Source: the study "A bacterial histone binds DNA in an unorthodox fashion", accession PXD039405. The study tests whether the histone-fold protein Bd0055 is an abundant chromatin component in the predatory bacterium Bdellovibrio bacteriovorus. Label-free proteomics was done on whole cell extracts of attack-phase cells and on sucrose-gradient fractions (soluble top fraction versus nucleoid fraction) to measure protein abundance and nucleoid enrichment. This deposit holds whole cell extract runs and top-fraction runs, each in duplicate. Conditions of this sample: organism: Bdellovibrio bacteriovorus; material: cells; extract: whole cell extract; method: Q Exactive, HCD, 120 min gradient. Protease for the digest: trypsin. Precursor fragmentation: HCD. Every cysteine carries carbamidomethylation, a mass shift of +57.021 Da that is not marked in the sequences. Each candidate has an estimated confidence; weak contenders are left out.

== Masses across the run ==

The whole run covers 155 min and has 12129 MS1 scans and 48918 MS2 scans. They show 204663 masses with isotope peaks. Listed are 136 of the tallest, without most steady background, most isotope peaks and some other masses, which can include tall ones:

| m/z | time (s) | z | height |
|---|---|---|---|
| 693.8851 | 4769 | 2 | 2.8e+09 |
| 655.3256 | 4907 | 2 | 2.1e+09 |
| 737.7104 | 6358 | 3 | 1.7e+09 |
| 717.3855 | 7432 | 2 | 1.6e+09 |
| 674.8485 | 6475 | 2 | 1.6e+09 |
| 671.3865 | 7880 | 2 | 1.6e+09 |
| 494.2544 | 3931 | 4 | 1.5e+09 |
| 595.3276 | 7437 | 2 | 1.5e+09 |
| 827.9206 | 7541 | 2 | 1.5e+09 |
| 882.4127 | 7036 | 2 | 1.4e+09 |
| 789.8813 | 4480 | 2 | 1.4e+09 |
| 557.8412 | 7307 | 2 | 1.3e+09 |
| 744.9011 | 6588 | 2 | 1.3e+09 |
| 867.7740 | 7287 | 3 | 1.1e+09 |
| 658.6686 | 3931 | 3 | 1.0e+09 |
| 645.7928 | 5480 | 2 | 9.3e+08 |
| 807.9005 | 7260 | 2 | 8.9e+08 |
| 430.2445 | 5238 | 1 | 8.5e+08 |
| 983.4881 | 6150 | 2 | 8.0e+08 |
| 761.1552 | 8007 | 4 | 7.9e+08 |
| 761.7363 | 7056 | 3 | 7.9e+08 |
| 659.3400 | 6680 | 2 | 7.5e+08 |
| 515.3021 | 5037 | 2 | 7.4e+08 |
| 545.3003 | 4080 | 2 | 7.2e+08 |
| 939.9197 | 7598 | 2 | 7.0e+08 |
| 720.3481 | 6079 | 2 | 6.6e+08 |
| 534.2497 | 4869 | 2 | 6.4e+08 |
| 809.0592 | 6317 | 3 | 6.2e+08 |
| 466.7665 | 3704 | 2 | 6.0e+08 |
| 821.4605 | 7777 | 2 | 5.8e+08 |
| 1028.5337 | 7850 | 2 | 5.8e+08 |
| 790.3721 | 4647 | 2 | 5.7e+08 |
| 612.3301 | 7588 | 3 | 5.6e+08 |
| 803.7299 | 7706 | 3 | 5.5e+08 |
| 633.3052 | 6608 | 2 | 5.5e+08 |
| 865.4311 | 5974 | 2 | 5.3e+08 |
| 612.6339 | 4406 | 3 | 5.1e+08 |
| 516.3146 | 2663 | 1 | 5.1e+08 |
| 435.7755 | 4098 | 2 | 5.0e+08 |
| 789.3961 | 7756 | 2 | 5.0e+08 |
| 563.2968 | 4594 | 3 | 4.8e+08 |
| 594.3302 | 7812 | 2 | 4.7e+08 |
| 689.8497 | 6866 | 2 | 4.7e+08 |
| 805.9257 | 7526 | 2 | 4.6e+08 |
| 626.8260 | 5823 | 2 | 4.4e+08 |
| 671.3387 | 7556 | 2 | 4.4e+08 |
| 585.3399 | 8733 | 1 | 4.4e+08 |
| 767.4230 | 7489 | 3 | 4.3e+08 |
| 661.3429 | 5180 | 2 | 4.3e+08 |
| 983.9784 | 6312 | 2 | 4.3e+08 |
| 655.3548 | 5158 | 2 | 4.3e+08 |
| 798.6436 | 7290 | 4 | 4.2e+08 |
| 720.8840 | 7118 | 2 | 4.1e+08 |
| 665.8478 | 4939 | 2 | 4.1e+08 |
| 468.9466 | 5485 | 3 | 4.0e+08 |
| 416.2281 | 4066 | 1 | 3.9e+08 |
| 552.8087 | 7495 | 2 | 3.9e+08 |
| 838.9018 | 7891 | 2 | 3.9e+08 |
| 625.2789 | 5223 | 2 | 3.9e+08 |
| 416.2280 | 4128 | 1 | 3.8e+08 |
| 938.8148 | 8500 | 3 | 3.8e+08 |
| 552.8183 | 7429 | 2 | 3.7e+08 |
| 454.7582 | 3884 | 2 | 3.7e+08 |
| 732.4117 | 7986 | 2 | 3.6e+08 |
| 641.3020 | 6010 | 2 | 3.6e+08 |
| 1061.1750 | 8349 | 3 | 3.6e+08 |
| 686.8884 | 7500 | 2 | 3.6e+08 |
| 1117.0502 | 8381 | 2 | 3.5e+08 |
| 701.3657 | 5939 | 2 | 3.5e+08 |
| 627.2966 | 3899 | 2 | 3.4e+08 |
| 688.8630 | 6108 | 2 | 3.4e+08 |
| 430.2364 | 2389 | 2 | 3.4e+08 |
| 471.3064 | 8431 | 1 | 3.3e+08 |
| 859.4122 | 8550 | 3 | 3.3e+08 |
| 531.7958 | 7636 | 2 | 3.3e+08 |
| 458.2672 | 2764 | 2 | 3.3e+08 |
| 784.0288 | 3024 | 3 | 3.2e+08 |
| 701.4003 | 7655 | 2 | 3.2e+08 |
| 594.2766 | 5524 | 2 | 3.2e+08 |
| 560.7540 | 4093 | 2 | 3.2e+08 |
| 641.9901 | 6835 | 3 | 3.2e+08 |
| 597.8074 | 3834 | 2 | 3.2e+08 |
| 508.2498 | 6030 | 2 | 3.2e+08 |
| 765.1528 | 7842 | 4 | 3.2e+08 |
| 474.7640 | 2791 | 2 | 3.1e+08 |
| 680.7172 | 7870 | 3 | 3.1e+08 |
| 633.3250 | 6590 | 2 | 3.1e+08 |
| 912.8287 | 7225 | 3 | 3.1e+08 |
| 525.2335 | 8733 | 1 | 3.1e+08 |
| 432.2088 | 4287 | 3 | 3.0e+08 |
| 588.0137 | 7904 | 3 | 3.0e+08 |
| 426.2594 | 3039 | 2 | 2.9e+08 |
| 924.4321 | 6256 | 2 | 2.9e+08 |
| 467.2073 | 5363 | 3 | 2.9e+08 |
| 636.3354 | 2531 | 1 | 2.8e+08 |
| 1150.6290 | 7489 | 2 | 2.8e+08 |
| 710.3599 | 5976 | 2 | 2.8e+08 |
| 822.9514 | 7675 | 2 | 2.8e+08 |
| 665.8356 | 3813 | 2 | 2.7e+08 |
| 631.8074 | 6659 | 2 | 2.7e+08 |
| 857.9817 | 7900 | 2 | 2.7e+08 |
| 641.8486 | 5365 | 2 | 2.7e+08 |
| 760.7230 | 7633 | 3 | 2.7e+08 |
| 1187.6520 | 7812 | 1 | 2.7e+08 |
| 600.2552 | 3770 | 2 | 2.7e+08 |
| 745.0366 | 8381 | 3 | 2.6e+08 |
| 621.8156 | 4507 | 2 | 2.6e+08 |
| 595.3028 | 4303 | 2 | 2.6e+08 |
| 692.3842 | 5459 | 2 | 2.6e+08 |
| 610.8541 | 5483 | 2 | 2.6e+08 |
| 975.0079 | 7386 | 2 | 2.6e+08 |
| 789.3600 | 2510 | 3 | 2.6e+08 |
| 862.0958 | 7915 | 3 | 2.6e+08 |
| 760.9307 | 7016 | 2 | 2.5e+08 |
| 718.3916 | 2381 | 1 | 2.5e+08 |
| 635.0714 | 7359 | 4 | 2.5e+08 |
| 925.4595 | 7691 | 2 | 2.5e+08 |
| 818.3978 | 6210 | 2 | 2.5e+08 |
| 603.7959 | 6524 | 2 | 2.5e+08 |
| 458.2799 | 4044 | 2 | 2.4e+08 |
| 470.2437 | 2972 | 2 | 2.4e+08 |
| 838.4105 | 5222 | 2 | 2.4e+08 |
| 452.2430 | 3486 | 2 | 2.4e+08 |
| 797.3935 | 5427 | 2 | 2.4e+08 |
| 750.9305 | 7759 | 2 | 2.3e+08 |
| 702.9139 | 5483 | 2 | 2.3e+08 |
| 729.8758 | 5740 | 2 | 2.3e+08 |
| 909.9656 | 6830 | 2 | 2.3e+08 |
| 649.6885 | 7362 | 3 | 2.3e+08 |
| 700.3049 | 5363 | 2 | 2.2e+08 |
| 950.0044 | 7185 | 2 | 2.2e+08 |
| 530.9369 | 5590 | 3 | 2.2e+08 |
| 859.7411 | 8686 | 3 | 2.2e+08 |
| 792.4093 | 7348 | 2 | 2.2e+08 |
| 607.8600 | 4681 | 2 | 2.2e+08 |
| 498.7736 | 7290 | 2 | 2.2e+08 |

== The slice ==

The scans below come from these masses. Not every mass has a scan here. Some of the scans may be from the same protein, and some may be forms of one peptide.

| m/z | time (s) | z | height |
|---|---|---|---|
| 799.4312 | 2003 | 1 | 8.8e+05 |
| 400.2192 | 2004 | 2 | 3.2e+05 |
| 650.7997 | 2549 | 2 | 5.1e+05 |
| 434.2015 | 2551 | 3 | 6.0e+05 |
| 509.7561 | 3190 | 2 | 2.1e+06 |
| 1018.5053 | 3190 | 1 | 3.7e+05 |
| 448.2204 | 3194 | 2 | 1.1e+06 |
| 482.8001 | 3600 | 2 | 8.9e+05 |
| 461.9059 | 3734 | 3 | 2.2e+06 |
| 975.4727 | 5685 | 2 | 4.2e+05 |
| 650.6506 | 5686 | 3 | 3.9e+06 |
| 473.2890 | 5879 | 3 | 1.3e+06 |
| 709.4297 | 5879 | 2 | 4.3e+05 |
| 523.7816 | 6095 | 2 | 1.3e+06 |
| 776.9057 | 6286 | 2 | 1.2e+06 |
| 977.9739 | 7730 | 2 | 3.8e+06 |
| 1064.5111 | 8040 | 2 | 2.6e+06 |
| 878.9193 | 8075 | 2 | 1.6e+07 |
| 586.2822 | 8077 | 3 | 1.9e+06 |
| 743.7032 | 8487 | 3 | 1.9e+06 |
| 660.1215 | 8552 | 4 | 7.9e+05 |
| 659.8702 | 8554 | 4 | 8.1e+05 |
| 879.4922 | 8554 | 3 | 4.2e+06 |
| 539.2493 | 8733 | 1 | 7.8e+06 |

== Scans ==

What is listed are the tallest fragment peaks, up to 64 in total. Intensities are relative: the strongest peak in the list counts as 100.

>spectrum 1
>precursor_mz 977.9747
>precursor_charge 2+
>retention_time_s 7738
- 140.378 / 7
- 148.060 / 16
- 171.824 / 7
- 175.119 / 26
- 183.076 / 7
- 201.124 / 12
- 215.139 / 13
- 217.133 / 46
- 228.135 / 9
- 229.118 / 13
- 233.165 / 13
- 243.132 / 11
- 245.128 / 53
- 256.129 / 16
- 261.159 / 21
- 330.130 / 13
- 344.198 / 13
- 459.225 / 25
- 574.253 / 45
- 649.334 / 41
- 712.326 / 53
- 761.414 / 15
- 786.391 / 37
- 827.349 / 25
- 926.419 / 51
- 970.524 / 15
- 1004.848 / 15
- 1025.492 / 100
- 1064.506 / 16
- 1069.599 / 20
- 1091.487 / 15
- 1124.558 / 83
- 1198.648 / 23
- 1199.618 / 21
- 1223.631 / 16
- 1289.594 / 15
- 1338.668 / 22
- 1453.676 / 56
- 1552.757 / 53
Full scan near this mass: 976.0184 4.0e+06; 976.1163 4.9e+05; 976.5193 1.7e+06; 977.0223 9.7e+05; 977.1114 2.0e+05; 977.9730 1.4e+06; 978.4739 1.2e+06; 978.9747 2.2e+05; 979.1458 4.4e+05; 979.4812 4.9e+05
Annotated peaks:
y1	175.119
y6	712.326
y7	827.349
y8	926.419
y9	1025.492
y10	1124.558
y11	1223.631
y12	1338.668
y13	1453.676
y14	1552.757
b3	256.129
a3	228.135
PF-CO internal	217.133
PF internal	245.128
VDD internal	330.130
PFV internal	344.198
PFVD internal	459.225
PFVDD internal	574.253
Top candidate: SAPFVDDVVVVDSFSTDR 99%
Source protein: Putative glycosyl transferase (Bd1739, Q6MM99)

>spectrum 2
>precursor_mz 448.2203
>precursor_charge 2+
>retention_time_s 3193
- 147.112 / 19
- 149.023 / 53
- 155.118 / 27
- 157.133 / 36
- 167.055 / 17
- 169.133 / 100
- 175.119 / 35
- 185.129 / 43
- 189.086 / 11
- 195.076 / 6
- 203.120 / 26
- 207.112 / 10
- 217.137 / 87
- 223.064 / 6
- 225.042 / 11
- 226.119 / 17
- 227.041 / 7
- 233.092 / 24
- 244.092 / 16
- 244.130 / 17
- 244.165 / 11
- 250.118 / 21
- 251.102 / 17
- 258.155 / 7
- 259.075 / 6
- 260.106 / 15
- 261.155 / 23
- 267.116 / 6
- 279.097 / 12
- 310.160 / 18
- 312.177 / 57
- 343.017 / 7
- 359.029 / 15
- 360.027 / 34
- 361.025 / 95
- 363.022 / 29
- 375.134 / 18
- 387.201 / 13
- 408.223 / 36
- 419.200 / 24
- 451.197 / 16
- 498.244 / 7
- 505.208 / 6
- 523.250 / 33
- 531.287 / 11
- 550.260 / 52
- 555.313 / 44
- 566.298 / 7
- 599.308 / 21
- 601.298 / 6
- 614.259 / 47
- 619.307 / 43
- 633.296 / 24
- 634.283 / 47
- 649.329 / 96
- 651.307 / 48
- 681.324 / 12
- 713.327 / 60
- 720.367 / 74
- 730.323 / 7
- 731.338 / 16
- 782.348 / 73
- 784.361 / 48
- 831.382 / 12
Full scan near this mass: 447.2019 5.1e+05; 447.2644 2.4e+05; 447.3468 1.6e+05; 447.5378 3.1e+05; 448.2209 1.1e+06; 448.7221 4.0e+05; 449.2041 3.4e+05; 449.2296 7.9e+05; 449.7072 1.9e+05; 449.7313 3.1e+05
Annotated peaks:
y1	147.112
y2	261.155
y3	408.223
y4	523.250
y5	651.307
y6	782.348
y2-NH3	244.130
y5-H2O	633.296
y5-NH3	634.283
a2	217.137
MQD internal	375.134
Top candidate: IMQDFNK 99%
Source protein: O-methyltransferase (Bd0381, Q6MQS9)

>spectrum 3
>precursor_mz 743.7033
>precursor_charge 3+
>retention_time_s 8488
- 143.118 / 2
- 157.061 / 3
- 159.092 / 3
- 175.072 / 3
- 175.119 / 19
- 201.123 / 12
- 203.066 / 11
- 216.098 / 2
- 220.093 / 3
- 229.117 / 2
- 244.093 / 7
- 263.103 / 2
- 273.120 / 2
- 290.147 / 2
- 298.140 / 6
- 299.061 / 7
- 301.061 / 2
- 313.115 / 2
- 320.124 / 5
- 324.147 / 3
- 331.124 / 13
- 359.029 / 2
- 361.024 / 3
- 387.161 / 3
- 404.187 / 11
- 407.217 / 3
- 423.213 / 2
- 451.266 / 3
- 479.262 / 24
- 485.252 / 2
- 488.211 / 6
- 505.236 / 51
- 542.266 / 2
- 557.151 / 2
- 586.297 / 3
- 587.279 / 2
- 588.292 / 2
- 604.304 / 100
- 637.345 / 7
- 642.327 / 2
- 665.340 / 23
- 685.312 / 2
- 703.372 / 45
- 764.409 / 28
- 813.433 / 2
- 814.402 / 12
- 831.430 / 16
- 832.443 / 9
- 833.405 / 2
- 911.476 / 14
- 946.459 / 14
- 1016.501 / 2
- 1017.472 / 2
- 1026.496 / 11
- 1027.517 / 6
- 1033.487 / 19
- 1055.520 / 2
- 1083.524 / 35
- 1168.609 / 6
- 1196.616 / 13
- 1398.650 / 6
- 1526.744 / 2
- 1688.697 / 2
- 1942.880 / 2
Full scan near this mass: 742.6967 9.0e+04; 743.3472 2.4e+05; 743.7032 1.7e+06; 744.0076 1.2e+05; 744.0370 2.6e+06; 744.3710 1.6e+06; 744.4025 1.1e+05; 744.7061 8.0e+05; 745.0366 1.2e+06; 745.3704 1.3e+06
Annotated peaks:
y1	175.119
y2	290.147
y3	404.187
y4	505.236
y5	604.304
y6	703.372
y7	831.430
y8	946.459
y9	1033.487
b2	229.117
b4	479.262
b5	665.340
b6	764.409
b7	911.476
b8	1026.496
b9	1083.524
b9(2+)	542.266
b10	1196.616
b11(2+)	642.327
y2-NH3	273.120
y3-NH3	387.161
y4-NH3	488.211
y5-H2O	586.297
y5-NH3	587.279
y7-NH3	814.402
y7-H2O(2+)	407.217
a2	201.123
a4	451.266
a5	637.345
a10	1168.609
SD-CO internal	175.072
SD internal	203.066
TN internal	216.098
DQ internal	244.093
FD internal	263.103
SDQ-H2O internal	313.115
FDG internal	320.124
HW internal	324.147
SDQ internal	331.124
HWV internal	423.213
Imm-W	159.092
Top candidate: DLLHWVFDGLSDQVVTNDR 99%
Source protein: Putative glycosyl transferase (Bd1739, Q6MM99)

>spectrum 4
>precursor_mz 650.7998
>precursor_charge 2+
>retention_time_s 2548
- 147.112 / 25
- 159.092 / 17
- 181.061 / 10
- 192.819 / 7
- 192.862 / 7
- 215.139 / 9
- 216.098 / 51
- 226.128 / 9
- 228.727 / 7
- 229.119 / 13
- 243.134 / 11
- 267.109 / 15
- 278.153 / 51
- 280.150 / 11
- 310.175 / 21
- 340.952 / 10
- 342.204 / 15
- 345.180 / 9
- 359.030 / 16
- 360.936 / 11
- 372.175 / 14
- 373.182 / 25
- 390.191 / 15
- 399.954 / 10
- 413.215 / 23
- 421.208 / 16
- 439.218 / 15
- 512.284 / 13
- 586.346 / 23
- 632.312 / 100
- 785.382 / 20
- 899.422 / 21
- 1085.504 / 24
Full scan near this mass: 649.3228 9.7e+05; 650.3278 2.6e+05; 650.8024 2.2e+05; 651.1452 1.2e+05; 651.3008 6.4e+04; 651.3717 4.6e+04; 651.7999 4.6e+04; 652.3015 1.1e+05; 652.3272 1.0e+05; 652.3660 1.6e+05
Annotated peaks:
y1	147.112
y3	413.215
y4	512.284
y7	785.382
y8	899.422
y9	1085.504
b2	216.098
Imm-W	159.092
Top candidate: SQWNSADVHEK 99%
Source protein: Putative glycosyl transferase (Bd1739, Q6MM99)

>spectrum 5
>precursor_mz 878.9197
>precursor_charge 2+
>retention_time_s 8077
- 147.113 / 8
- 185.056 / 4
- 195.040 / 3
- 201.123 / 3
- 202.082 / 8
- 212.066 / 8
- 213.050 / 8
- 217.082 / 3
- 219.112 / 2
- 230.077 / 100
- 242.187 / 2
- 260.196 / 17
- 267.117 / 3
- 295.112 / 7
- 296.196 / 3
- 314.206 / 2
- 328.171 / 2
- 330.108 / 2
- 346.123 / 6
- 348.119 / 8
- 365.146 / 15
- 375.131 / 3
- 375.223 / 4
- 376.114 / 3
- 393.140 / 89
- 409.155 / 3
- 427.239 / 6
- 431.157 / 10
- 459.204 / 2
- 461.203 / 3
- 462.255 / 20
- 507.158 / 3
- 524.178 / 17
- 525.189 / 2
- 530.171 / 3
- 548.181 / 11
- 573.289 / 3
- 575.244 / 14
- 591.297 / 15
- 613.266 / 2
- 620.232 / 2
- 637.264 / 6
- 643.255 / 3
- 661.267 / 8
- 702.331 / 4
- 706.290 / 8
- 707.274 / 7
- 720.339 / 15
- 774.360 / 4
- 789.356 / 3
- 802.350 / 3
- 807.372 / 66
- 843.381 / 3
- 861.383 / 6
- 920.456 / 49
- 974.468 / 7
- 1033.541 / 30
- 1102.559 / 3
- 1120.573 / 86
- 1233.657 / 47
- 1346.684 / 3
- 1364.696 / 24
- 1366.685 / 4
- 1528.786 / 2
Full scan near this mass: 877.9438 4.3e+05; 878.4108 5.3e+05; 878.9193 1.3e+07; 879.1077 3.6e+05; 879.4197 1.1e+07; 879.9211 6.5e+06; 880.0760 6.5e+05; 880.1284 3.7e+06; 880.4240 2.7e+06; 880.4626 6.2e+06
Annotated peaks:
y1	147.113
y2	260.196
y3	375.223
y4	462.255
y5	591.297
y6	720.339
y7	807.372
y8	920.456
y9	1033.541
y10	1120.573
y11	1233.657
y12	1364.696
b2	230.077
b3	393.140
b4	524.178
b5	637.264
y2-H2O	242.187
y5-H2O	573.289
y6-H2O	702.331
y7-H2O	789.356
y10-H2O	1102.559
y12-H2O	1346.684
b2-H2O	212.066
b2-NH3	213.050
b3-H2O	375.131
b3-NH3	376.114
b4-NH3	507.158
b5-NH3	620.232
b6-H2O	706.290
b6-NH3	707.274
a2	202.082
a3	365.146
LS internal	201.123
SE internal	217.082
YM-CO internal	267.117
YM internal	295.112
LSL-H2O internal	296.196
LSL internal	314.206
SEE internal	346.123
NYM internal	409.155
LSEE internal	459.204
Top candidate: DNYMLSLLSEESDLK 99%
Source protein: O-methyltransferase (Bd0381, Q6MQS9)

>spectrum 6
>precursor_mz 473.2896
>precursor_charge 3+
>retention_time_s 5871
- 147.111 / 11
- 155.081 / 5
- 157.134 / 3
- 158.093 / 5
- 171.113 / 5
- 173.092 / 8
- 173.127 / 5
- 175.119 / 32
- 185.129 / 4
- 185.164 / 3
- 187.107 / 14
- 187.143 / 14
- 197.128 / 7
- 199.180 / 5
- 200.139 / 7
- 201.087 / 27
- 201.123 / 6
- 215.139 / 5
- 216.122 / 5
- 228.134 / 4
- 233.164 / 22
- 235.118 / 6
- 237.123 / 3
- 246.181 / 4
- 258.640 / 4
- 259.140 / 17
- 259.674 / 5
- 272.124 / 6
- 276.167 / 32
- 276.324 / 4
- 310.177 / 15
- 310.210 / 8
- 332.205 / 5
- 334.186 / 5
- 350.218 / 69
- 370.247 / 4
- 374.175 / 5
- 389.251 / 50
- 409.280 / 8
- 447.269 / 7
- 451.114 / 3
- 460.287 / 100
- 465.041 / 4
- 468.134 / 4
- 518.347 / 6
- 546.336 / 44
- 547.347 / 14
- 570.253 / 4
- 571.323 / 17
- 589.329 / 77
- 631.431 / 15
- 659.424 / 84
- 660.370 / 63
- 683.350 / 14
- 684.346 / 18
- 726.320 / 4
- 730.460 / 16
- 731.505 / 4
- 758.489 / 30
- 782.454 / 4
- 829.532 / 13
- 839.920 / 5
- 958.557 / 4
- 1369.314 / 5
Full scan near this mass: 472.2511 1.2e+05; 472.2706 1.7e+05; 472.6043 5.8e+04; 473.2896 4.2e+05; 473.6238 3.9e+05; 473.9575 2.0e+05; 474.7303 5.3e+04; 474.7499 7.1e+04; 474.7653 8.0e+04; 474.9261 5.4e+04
Annotated peaks:
y1	175.119
y2	276.167
y3	389.251
y4	460.287
y5	589.329
y6	660.370
b3	350.218
b4	447.269
b5	546.336
b6	659.424
b7	758.489
b8	829.532
b9	958.557
y1-NH3	158.093
y2-NH3	259.140
y5-H2O	571.323
b3-H2O	332.205
a2	185.164
a5	518.347
a6	631.431
AL-CO internal	157.134
VA internal	171.113
AE-CO internal	173.092
AL internal	185.129
LT-CO internal	187.143
PV internal	197.128
AE internal	201.087
LT internal	215.139
HP internal	235.118
AEA internal	272.124
PVL internal	310.210
HPV internal	334.186
PVLV internal	409.280
Top candidate: VLHPVLVAEALTR 99%
Source protein: AroE protein (aroE, Q6MMW5)

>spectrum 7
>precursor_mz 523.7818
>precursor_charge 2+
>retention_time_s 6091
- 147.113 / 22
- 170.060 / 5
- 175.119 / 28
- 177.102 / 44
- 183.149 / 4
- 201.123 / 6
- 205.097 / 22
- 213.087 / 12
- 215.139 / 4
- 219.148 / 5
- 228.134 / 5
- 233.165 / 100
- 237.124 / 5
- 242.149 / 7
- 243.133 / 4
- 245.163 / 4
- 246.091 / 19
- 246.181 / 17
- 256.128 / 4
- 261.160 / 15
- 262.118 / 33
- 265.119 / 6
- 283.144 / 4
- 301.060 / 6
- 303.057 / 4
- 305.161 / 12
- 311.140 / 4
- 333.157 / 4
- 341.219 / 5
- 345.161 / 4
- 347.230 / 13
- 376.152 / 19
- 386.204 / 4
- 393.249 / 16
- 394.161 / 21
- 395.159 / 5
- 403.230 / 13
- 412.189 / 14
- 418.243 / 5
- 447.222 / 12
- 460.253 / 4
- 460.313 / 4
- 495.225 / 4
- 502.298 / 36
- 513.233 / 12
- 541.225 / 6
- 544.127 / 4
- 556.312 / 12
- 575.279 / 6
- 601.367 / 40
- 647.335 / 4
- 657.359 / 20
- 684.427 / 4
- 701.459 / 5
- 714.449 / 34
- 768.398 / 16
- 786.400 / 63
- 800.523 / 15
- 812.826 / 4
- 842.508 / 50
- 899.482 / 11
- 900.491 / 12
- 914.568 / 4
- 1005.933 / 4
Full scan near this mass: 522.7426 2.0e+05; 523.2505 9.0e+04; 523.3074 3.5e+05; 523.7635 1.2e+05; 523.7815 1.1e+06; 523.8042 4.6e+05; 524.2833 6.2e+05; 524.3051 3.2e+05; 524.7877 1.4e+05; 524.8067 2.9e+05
Annotated peaks:
y1	147.113
y2	246.181
y3	393.249
y4	556.312
y5	657.359
y6	786.400
y7	899.482
b2	261.160
y6-H2O	768.398
a2	233.165
ETY-H2O internal	376.152
ETY internal	394.161
TYF internal	412.189
ETYF internal	541.225
y7 iso1	900.491
Top candidate: FIETYFVK 99%
Source protein: Putative glycosyl transferase (Bd1739, Q6MM99)
Probable second peptide in the scan: GFGALVVVER, 2+, precursor 523.80. Ions: y1 175.119, b2 205.097, b3 262.118, b4 333.157, y3 403.230, y4 502.298, y5 601.367, y6 714.449, y8 842.508

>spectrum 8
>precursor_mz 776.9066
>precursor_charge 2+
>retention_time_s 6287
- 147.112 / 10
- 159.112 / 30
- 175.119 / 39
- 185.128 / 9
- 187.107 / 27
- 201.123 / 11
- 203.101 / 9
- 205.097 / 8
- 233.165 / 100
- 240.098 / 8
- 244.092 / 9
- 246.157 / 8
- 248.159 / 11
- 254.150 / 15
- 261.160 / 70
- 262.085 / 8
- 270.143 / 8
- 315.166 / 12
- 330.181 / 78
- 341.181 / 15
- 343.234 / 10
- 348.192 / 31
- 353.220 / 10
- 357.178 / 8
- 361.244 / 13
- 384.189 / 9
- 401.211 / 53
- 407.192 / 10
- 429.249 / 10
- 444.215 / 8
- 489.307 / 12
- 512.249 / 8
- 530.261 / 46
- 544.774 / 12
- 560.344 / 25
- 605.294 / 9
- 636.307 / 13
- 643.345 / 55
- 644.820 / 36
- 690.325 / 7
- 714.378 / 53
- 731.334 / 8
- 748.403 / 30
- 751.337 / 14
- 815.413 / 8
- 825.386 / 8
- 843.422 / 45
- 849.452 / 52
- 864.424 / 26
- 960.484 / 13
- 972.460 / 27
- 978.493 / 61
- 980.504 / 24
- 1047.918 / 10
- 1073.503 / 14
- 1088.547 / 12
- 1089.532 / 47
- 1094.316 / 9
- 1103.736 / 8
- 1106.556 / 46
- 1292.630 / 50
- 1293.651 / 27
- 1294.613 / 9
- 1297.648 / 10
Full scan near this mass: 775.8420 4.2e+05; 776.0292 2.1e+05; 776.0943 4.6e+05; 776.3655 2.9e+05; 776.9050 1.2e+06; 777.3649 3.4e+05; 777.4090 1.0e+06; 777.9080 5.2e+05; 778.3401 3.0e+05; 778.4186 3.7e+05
Annotated peaks:
y1	147.112
y2	248.159
y3	361.244
y4	489.307
y5	560.344
y7	748.403
y8	849.452
y9	978.493
y10	1106.556
y12	1292.630
b2	261.160
b3	348.192
y3-H2O	343.234
y9-H2O	960.484
y10-H2O	1088.547
y10-NH3	1089.532
y10-H2O(2+)	544.774
b3-H2O	330.181
b4-H2O	429.249
a2	233.165
SV-CO internal	159.112
SV internal	187.107
LS internal	201.123
SVQ internal	315.166
VQE internal	357.178
Top candidate: FLSVQETGMAQLTK 99%
Source protein: PilZ domain-containing protein (Bd1482, Q6MMY7)

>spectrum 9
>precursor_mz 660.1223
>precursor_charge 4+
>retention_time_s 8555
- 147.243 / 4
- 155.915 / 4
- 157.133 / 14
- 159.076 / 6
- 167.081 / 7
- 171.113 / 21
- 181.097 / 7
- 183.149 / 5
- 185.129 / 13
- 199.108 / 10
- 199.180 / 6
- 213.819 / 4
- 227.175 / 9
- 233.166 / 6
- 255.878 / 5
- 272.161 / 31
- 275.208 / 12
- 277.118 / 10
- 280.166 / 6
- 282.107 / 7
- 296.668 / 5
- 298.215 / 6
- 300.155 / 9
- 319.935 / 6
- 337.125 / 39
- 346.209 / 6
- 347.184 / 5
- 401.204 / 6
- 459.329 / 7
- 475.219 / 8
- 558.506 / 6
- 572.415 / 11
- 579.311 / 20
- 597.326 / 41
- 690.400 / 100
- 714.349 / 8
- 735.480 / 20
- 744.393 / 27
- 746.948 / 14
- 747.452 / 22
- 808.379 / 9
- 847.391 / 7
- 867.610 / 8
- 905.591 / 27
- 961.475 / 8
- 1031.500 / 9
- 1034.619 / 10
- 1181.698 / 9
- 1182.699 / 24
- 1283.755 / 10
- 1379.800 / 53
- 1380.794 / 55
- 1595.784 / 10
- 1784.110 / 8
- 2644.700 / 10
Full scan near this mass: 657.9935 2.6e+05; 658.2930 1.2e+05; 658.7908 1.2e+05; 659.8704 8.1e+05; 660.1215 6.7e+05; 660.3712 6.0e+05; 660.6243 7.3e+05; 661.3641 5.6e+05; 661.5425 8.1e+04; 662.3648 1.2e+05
Annotated peaks:
y2	275.208
y4	459.329
y5	572.415
y6	735.480
y8	905.591
y9	1034.619
y10	1181.698
y12	1379.800
y12(2+)	690.400
y13(2+)	746.948
b2	185.129
b3	300.155
b6	597.326
b7	744.393
b10	1031.500
b6-H2O	579.311
a2	157.133
a3	272.161
SA internal	159.076
GL internal	171.113
PT-H2O internal	181.097
PT internal	199.108
II-CO internal	199.180
II internal	227.175
FE internal	277.118
AII internal	298.215
ESAI internal	401.204
PTFE internal	475.219
y13(2+) iso1	747.452
y10 iso1	1182.699
y12 iso1	1380.794
Top candidate: LADPSLFESAIIPTFEGLYIALKK as its M+1 isotope 99%
Source protein: O-methyltransferase (Bd0381, Q6MQS9)

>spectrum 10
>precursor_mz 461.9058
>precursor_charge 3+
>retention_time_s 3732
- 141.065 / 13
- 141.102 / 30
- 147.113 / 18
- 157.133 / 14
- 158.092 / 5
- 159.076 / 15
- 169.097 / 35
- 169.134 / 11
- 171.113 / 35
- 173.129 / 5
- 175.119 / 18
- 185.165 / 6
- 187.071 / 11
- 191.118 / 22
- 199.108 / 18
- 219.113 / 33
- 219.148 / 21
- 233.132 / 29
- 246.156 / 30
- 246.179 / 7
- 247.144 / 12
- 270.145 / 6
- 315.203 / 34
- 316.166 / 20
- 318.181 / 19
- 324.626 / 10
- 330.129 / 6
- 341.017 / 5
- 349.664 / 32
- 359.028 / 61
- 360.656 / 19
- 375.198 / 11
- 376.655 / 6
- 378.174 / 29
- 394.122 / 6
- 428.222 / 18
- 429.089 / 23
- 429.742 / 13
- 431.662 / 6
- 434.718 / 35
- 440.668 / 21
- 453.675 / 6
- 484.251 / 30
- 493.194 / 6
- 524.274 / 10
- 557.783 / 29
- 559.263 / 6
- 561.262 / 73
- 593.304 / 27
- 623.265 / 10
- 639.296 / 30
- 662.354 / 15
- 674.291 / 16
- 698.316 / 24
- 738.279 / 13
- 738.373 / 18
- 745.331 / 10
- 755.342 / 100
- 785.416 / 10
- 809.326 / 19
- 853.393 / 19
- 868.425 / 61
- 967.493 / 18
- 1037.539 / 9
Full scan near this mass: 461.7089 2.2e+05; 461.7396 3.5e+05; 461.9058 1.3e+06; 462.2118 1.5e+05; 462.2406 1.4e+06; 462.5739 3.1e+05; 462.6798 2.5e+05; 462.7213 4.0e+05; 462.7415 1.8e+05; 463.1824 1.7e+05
Annotated peaks:
y1	175.119
y2	246.156
y3	375.198
y5	561.262
y6	698.316
y6(2+)	349.664
y7	755.342
y7(2+)	378.174
y8	868.425
y8(2+)	434.718
y9	967.493
y9(2+)	484.251
y10(2+)	557.783
y11(2+)	593.304
y12(3+)	428.222
b2	199.108
b3	270.145
y1-NH3	158.092
a2	171.113
PA-CO internal	141.102
GE-CO internal	159.076
PA internal	169.097
GE internal	187.071
AF-CO internal	191.118
AF internal	219.113
FV-CO internal	219.148
FV internal	247.144
PAF internal	316.166
AFV internal	318.181
EEA internal	330.129
Top candidate: TPAFVIGHGEEAR 99%
Source protein: AroE protein (aroE, Q6MMW5)

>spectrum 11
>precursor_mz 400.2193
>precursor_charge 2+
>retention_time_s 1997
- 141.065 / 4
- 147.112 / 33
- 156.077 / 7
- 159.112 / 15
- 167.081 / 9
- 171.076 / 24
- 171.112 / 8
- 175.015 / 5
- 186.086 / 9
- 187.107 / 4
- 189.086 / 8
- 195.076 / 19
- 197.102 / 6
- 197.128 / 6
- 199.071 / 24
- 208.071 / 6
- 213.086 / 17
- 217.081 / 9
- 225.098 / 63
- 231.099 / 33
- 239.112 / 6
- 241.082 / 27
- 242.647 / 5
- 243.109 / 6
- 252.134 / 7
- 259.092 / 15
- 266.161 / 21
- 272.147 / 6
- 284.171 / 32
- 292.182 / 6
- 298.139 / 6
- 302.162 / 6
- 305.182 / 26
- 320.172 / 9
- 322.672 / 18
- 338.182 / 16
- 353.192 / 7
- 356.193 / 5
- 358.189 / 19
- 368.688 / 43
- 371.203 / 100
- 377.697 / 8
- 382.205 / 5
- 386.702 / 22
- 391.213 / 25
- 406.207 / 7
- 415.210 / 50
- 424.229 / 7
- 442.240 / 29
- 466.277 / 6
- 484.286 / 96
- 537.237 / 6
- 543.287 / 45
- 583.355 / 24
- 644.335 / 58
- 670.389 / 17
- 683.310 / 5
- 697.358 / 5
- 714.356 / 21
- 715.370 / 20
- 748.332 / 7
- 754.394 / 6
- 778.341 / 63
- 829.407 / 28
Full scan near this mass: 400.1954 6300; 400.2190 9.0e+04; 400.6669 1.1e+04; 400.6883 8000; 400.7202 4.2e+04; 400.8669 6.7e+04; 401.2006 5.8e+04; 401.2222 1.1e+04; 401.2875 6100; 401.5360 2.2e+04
Annotated peaks:
y1	147.112
y2	284.171
y3	371.203
y4	484.286
y4(2+)	242.647
y5	583.355
y5(2+)	292.182
y6	670.389
b2	217.081
y2-H2O	266.161
y3-H2O	353.192
y4-H2O	466.277
b2-H2O	199.071
b3-H2O	298.139
a2	189.086
p-H2O(2+)	391.213
LSH-H2O internal	320.172
LSH internal	338.182
Top candidate: ESVLSHK 99%
Source protein: O-methyltransferase (Bd0381, Q6MQS9)
Probable second peptide in the scan: EELGGATTHSAK, 3+, precursor 400.87. Ions: b2 259.092, y3 305.182, y4 442.240, y5 543.287, y6 644.335, y7 715.370

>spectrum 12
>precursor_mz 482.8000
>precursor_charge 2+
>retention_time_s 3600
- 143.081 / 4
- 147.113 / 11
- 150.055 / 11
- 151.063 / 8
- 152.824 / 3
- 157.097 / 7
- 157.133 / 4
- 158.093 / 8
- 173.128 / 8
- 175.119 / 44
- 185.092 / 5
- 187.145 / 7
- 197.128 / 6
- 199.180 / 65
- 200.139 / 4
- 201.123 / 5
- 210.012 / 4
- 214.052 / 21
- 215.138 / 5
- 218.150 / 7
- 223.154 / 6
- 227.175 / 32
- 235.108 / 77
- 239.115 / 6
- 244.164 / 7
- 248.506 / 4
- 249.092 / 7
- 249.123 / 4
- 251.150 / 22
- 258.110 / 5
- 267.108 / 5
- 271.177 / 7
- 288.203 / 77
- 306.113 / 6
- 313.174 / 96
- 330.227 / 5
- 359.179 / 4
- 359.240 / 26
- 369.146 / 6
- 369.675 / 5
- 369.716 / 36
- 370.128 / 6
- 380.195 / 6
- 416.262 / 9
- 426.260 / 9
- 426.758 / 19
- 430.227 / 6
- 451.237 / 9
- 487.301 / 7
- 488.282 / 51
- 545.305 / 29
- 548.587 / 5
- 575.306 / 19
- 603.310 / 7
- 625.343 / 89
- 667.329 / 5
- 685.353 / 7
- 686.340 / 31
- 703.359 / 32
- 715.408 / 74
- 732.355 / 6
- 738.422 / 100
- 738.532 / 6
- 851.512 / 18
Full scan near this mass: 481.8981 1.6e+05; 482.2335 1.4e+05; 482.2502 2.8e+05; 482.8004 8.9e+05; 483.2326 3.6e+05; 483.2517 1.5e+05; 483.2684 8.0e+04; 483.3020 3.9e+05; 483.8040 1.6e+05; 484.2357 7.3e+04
Annotated peaks:
y1	175.119
y2	288.203
y3	359.240
y4	488.282
y5	625.343
y5(2+)	313.174
y6	738.422
y6(2+)	369.716
y7	851.512
y7(2+)	426.260
b2	227.175
y1-NH3	158.093
y2-NH3	271.177
a2	199.180
LH-CO internal	223.154
HE-CO internal	239.115
LH internal	251.150
HE internal	267.108
LHE internal	380.195
Top candidate: ILLHEALR 95%
Source protein: AroE protein (aroE, Q6MMW5)

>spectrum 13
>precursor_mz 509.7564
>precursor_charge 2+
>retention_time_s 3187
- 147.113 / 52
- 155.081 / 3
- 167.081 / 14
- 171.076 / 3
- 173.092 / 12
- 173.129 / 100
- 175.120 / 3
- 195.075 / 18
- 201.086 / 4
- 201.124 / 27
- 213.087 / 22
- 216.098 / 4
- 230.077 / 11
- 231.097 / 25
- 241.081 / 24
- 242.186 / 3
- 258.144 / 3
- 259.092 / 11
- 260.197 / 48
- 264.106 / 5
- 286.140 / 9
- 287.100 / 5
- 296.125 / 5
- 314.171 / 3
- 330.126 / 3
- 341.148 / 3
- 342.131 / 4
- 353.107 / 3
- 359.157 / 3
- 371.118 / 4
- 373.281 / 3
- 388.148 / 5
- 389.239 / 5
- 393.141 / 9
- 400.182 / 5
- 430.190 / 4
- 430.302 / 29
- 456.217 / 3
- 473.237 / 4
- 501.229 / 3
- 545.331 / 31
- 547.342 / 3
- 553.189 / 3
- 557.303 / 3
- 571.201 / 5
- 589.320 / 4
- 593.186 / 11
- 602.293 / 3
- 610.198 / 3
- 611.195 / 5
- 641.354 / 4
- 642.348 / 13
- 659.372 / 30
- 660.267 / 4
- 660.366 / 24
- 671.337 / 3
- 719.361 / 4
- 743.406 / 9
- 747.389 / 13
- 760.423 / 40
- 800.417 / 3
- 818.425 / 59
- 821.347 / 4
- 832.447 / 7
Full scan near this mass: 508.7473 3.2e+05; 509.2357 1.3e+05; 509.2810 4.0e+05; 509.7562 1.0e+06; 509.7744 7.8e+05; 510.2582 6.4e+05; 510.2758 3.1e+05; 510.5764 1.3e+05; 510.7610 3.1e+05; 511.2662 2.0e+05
Annotated peaks:
y1	147.113
y2	260.197
y3	373.281
y4	430.302
y5	545.331
y6	659.372
y7	760.423
b2	259.092
y2-H2O	242.186
y6-NH3	642.348
b2-H2O	241.081
b3-H2O	342.131
b5-H2O	571.201
a2	231.097
TN internal	216.098
ND internal	230.077
DGI internal	286.140
NDG internal	287.100
TNDG internal	388.148
NDGI internal	400.182
Top candidate: EETNDGILK 99%
Source protein: PilZ domain-containing protein (Bd1482, Q6MMY7)
Probable second peptide in the scan: TVASAAELEK, 2+, precursor 509.77. Ions: b2 201.124, y3 389.239, y5 589.320, y7 747.389, y8 818.425

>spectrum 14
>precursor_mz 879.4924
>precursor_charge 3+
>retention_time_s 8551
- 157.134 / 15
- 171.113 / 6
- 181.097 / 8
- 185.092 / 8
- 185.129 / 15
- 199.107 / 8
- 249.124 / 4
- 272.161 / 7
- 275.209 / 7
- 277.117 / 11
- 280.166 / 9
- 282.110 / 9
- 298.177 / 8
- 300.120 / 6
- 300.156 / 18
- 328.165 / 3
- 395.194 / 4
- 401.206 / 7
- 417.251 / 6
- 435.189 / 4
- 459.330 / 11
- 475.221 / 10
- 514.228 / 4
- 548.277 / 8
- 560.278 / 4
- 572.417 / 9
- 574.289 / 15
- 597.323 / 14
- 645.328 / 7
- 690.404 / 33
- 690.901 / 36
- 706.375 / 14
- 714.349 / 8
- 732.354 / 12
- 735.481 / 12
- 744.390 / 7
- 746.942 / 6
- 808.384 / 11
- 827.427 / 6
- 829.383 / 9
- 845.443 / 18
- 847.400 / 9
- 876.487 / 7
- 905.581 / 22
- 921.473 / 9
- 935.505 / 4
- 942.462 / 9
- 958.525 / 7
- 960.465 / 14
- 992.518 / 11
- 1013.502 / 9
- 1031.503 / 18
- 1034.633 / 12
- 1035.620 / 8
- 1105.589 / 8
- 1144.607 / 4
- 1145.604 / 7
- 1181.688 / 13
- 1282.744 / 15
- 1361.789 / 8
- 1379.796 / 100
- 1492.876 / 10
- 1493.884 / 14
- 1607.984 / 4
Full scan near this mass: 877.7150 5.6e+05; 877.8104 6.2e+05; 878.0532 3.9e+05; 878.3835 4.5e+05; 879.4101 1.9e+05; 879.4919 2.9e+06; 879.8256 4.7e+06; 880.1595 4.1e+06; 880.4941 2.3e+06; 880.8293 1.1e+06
Annotated peaks:
y2	275.209
y4	459.330
y5	572.417
y6	735.481
y8	905.581
y9	1034.633
y10	1181.688
y11	1282.744
y12	1379.796
y12(2+)	690.404
y13	1492.876
y13(2+)	746.942
b2	185.129
b3	300.156
b6	597.323
b7	744.390
b9	960.465
b10	1031.503
b11	1144.607
y12-H2O	1361.789
b9-H2O	942.462
b10-H2O	1013.502
a2	157.134
a3	272.161
GL internal	171.113
PT-H2O internal	181.097
PS internal	185.092
PT internal	199.107
TF internal	249.124
FE internal	277.117
PSL-H2O internal	280.166
DPS-H2O internal	282.110
PSL internal	298.177
DPS internal	300.120
ESAI internal	401.206
FESA internal	435.189
PTFE internal	475.221
PSLFE internal	574.289
PTFEGL internal	645.328
y12(2+) iso1	690.901
y13 iso1	1493.884
Top candidate: LADPSLFESAIIPTFEGLYIALKK 99%
Source protein: O-methyltransferase (Bd0381, Q6MQS9)

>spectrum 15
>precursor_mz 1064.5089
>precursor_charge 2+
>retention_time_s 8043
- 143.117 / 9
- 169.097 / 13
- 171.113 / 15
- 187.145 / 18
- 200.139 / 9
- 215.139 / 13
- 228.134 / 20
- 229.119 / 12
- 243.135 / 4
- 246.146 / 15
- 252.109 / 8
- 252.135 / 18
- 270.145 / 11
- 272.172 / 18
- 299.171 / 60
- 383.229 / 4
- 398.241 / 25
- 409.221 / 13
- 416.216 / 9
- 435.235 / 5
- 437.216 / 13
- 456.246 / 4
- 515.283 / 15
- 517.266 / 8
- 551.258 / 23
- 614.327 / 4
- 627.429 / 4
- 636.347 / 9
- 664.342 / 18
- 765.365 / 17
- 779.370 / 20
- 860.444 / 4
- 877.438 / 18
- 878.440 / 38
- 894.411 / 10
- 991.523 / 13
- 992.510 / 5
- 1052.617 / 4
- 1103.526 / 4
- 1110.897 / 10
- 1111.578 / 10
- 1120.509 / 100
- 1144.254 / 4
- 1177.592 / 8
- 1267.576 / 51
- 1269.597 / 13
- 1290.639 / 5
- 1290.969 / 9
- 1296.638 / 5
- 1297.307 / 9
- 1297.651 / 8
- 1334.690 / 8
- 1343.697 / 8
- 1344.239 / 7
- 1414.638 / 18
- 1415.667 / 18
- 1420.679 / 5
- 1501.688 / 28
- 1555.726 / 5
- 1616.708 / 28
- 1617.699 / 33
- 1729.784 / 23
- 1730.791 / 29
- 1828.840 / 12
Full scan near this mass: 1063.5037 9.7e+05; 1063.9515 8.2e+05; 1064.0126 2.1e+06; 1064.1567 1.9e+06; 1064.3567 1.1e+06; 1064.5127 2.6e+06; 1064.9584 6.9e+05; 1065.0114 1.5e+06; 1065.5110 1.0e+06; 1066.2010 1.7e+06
Annotated peaks:
y2	272.172
y3	435.235
y6	765.365
y7	894.411
y9	1120.509
y10	1267.576
y11	1414.638
y12	1501.688
y13	1616.708
y14	1729.784
y15	1828.840
b2	171.113
b3	299.171
b4	398.241
b8	860.444
a2	143.117
VQ-CO internal	200.139
VQ internal	228.134
LD internal	229.119
QVLD internal	456.246
y13 iso1	1617.699
y14 iso1	1730.791
Top candidate: AVQVLDSFFPEEGSWYPR as its M+1 isotope 90%
Source protein: AroE protein (aroE, Q6MMW5)

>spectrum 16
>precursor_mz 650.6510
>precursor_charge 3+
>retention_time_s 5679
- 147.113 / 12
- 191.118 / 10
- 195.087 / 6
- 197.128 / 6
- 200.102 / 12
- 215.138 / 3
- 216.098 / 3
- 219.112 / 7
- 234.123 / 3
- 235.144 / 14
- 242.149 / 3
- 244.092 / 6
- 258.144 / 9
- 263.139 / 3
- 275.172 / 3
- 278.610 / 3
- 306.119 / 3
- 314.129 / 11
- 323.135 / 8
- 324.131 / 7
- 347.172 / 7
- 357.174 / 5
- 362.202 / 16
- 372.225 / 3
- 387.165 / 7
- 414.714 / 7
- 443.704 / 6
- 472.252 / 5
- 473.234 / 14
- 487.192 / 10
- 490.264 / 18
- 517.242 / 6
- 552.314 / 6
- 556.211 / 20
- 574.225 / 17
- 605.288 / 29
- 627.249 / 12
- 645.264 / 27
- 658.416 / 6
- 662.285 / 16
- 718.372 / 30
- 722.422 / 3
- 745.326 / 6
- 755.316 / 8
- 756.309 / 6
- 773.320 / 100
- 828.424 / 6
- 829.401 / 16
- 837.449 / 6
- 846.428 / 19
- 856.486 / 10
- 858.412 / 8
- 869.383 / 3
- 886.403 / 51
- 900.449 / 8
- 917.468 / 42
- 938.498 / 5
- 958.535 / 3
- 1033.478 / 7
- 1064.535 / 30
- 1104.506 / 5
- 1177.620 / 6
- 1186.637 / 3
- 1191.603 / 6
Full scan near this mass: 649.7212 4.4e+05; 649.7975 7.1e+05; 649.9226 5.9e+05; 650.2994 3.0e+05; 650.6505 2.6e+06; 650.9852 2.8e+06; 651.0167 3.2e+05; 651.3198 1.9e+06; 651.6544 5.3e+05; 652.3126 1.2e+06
Annotated peaks:
y1	147.113
y2	275.172
y3	362.202
y4	490.264
y5	605.288
y6	718.372
y7	846.428
y8	917.468
y9	1064.535
y10	1177.620
b2	195.087
b3	324.131
b4	487.192
b5	574.225
b6	645.264
b6(2+)	323.135
b7	773.320
b7(2+)	387.165
b8	886.403
b8(2+)	443.704
b9	1033.478
b9(2+)	517.242
b10	1104.506
y2-NH3	258.144
y4-H2O	472.252
y4-NH3	473.234
y7-H2O	828.424
y7-NH3	829.401
y7-H2O(2+)	414.714
y8-NH3	900.449
b3-H2O	306.119
b5-H2O	556.211
b5-H2O(2+)	278.610
b6-H2O	627.249
b6-H2O(2+)	314.129
b7-H2O	755.316
b8-NH3	869.383
a7	745.326
a8	858.412
FA-CO internal	191.118
AQ internal	200.102
QS internal	216.098
FA internal	219.112
QI internal	242.149
DQ internal	244.092
FAQ internal	347.172
QLD internal	357.174
Top candidate: HGEYSAQIFAQLDQSQK 99%
Source protein: O-methyltransferase (Bd0381, Q6MQS9)

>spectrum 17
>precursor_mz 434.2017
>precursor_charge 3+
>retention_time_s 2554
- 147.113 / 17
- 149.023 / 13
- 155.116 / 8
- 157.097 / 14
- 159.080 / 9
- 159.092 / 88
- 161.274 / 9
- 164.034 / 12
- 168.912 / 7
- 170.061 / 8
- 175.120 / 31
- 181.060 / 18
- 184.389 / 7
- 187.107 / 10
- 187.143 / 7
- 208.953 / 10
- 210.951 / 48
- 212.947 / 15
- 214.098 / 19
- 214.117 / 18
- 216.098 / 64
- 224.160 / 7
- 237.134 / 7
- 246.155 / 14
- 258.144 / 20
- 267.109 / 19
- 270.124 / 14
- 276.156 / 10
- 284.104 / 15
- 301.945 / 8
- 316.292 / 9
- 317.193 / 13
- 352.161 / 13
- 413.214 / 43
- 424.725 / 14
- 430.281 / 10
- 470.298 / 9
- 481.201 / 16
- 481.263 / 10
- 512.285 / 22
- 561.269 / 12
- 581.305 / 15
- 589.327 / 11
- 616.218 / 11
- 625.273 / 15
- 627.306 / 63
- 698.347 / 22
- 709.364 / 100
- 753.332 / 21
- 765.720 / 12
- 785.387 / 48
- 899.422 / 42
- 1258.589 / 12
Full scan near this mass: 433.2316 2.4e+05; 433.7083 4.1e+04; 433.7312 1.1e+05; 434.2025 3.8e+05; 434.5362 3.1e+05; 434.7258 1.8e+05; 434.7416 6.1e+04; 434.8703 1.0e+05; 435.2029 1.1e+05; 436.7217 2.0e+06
Same neutral mass as scan 4, in a different charge state and at about the same time. Shared peaks include scan 4's b2, y1, y3, y4, y7 and y8.
Annotated peaks:
y1	147.113
y2	276.156
y3	413.214
y4	512.285
y5	627.306
y6	698.347
y7	785.387
y8	899.422
b2	216.098
y2-H2O	258.144
VH internal	237.134
HE internal	267.109
DVH internal	352.161
DVHE internal	481.201
Imm-W	159.092
Top candidate: SQWNSADVHEK 99%
Source protein: Putative glycosyl transferase (Bd1739, Q6MM99)
Probable second peptide in the scan: GVGATYAAR, 2+, precursor 433.23. Ions: b2 157.097, y1 175.120, b3 214.117, y2 246.155, y3 317.193, y5 581.305, y7 709.364

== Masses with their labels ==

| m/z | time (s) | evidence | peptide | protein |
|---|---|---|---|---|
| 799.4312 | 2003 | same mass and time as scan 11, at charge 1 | ESVLSHK | O-methyltransferase (Q6MQS9) |
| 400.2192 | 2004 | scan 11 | ESVLSHK | O-methyltransferase (Q6MQS9) |
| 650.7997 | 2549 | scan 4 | SQWNSADVHEK | Putative glycosyl transferase (Q6MM99) |
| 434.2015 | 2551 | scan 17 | SQWNSADVHEK | Putative glycosyl transferase (Q6MM99) |
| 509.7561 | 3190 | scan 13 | EETNDGILK | PilZ domain-containing protein (Q6MMY7) |
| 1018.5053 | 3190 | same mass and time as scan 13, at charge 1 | EETNDGILK | PilZ domain-containing protein (Q6MMY7) |
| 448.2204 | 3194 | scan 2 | IMQDFNK | O-methyltransferase (Q6MQS9) |
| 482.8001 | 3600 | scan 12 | ILLHEALR | aroE |
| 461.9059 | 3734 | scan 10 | TPAFVIGHGEEAR | aroE |
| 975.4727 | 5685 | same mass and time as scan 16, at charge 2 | HGEYSAQIFAQLDQSQK | O-methyltransferase (Q6MQS9) |
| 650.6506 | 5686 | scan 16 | HGEYSAQIFAQLDQSQK | O-methyltransferase (Q6MQS9) |
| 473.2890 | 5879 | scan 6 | VLHPVLVAEALTR | aroE |
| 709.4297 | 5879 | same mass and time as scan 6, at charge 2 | VLHPVLVAEALTR | aroE |
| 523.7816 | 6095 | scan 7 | FIETYFVK | Putative glycosyl transferase (Q6MM99) |
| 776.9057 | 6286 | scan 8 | FLSVQETGMAQLTK | PilZ domain-containing protein (Q6MMY7) |
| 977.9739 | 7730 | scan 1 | SAPFVDDVVVVDSFSTDR | Putative glycosyl transferase (Q6MM99) |
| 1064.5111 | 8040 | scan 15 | AVQVLDSFFPEEGSWYPR as its M+1 isotope | aroE |
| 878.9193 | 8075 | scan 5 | DNYMLSLLSEESDLK | O-methyltransferase (Q6MQS9) |
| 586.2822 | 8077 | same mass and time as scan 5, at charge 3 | DNYMLSLLSEESDLK | O-methyltransferase (Q6MQS9) |
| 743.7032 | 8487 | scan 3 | DLLHWVFDGLSDQVVTNDR | Putative glycosyl transferase (Q6MM99) |
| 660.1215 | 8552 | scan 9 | LADPSLFESAIIPTFEGLYIALKK as its M+1 isotope | O-methyltransferase (Q6MQS9) |
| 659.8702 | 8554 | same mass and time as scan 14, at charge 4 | LADPSLFESAIIPTFEGLYIALKK | O-methyltransferase (Q6MQS9) |
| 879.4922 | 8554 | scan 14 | LADPSLFESAIIPTFEGLYIALKK | O-methyltransferase (Q6MQS9) |
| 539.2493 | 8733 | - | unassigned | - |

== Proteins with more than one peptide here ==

- Scans 1, 3, 4, 7 and 17: 4 peptides of Putative glycosyl transferase (Bd1739, Q6MM99). These scans cover residues 53-70, 168-178, 190-208 and 237-244 of its 282 residues.
- Scans 2, 5, 9, 11, 14 and 16: 5 peptides of O-methyltransferase (Bd0381, Q6MQS9). These scans cover residues 8-29, 99-115, 192-198 and 200-223 of its 223 residues.
- Scans 6, 10, 12 and 15: 4 peptides of AroE protein (aroE, Q6MMW5). These scans cover residues 74-99, 113-125 and 233-245 of its 277 residues.
- Scans 8 and 13: 2 peptides of PilZ domain-containing protein (Bd1482, Q6MMY7). These scans cover residues 173-186 and 195-203 of its 206 residues.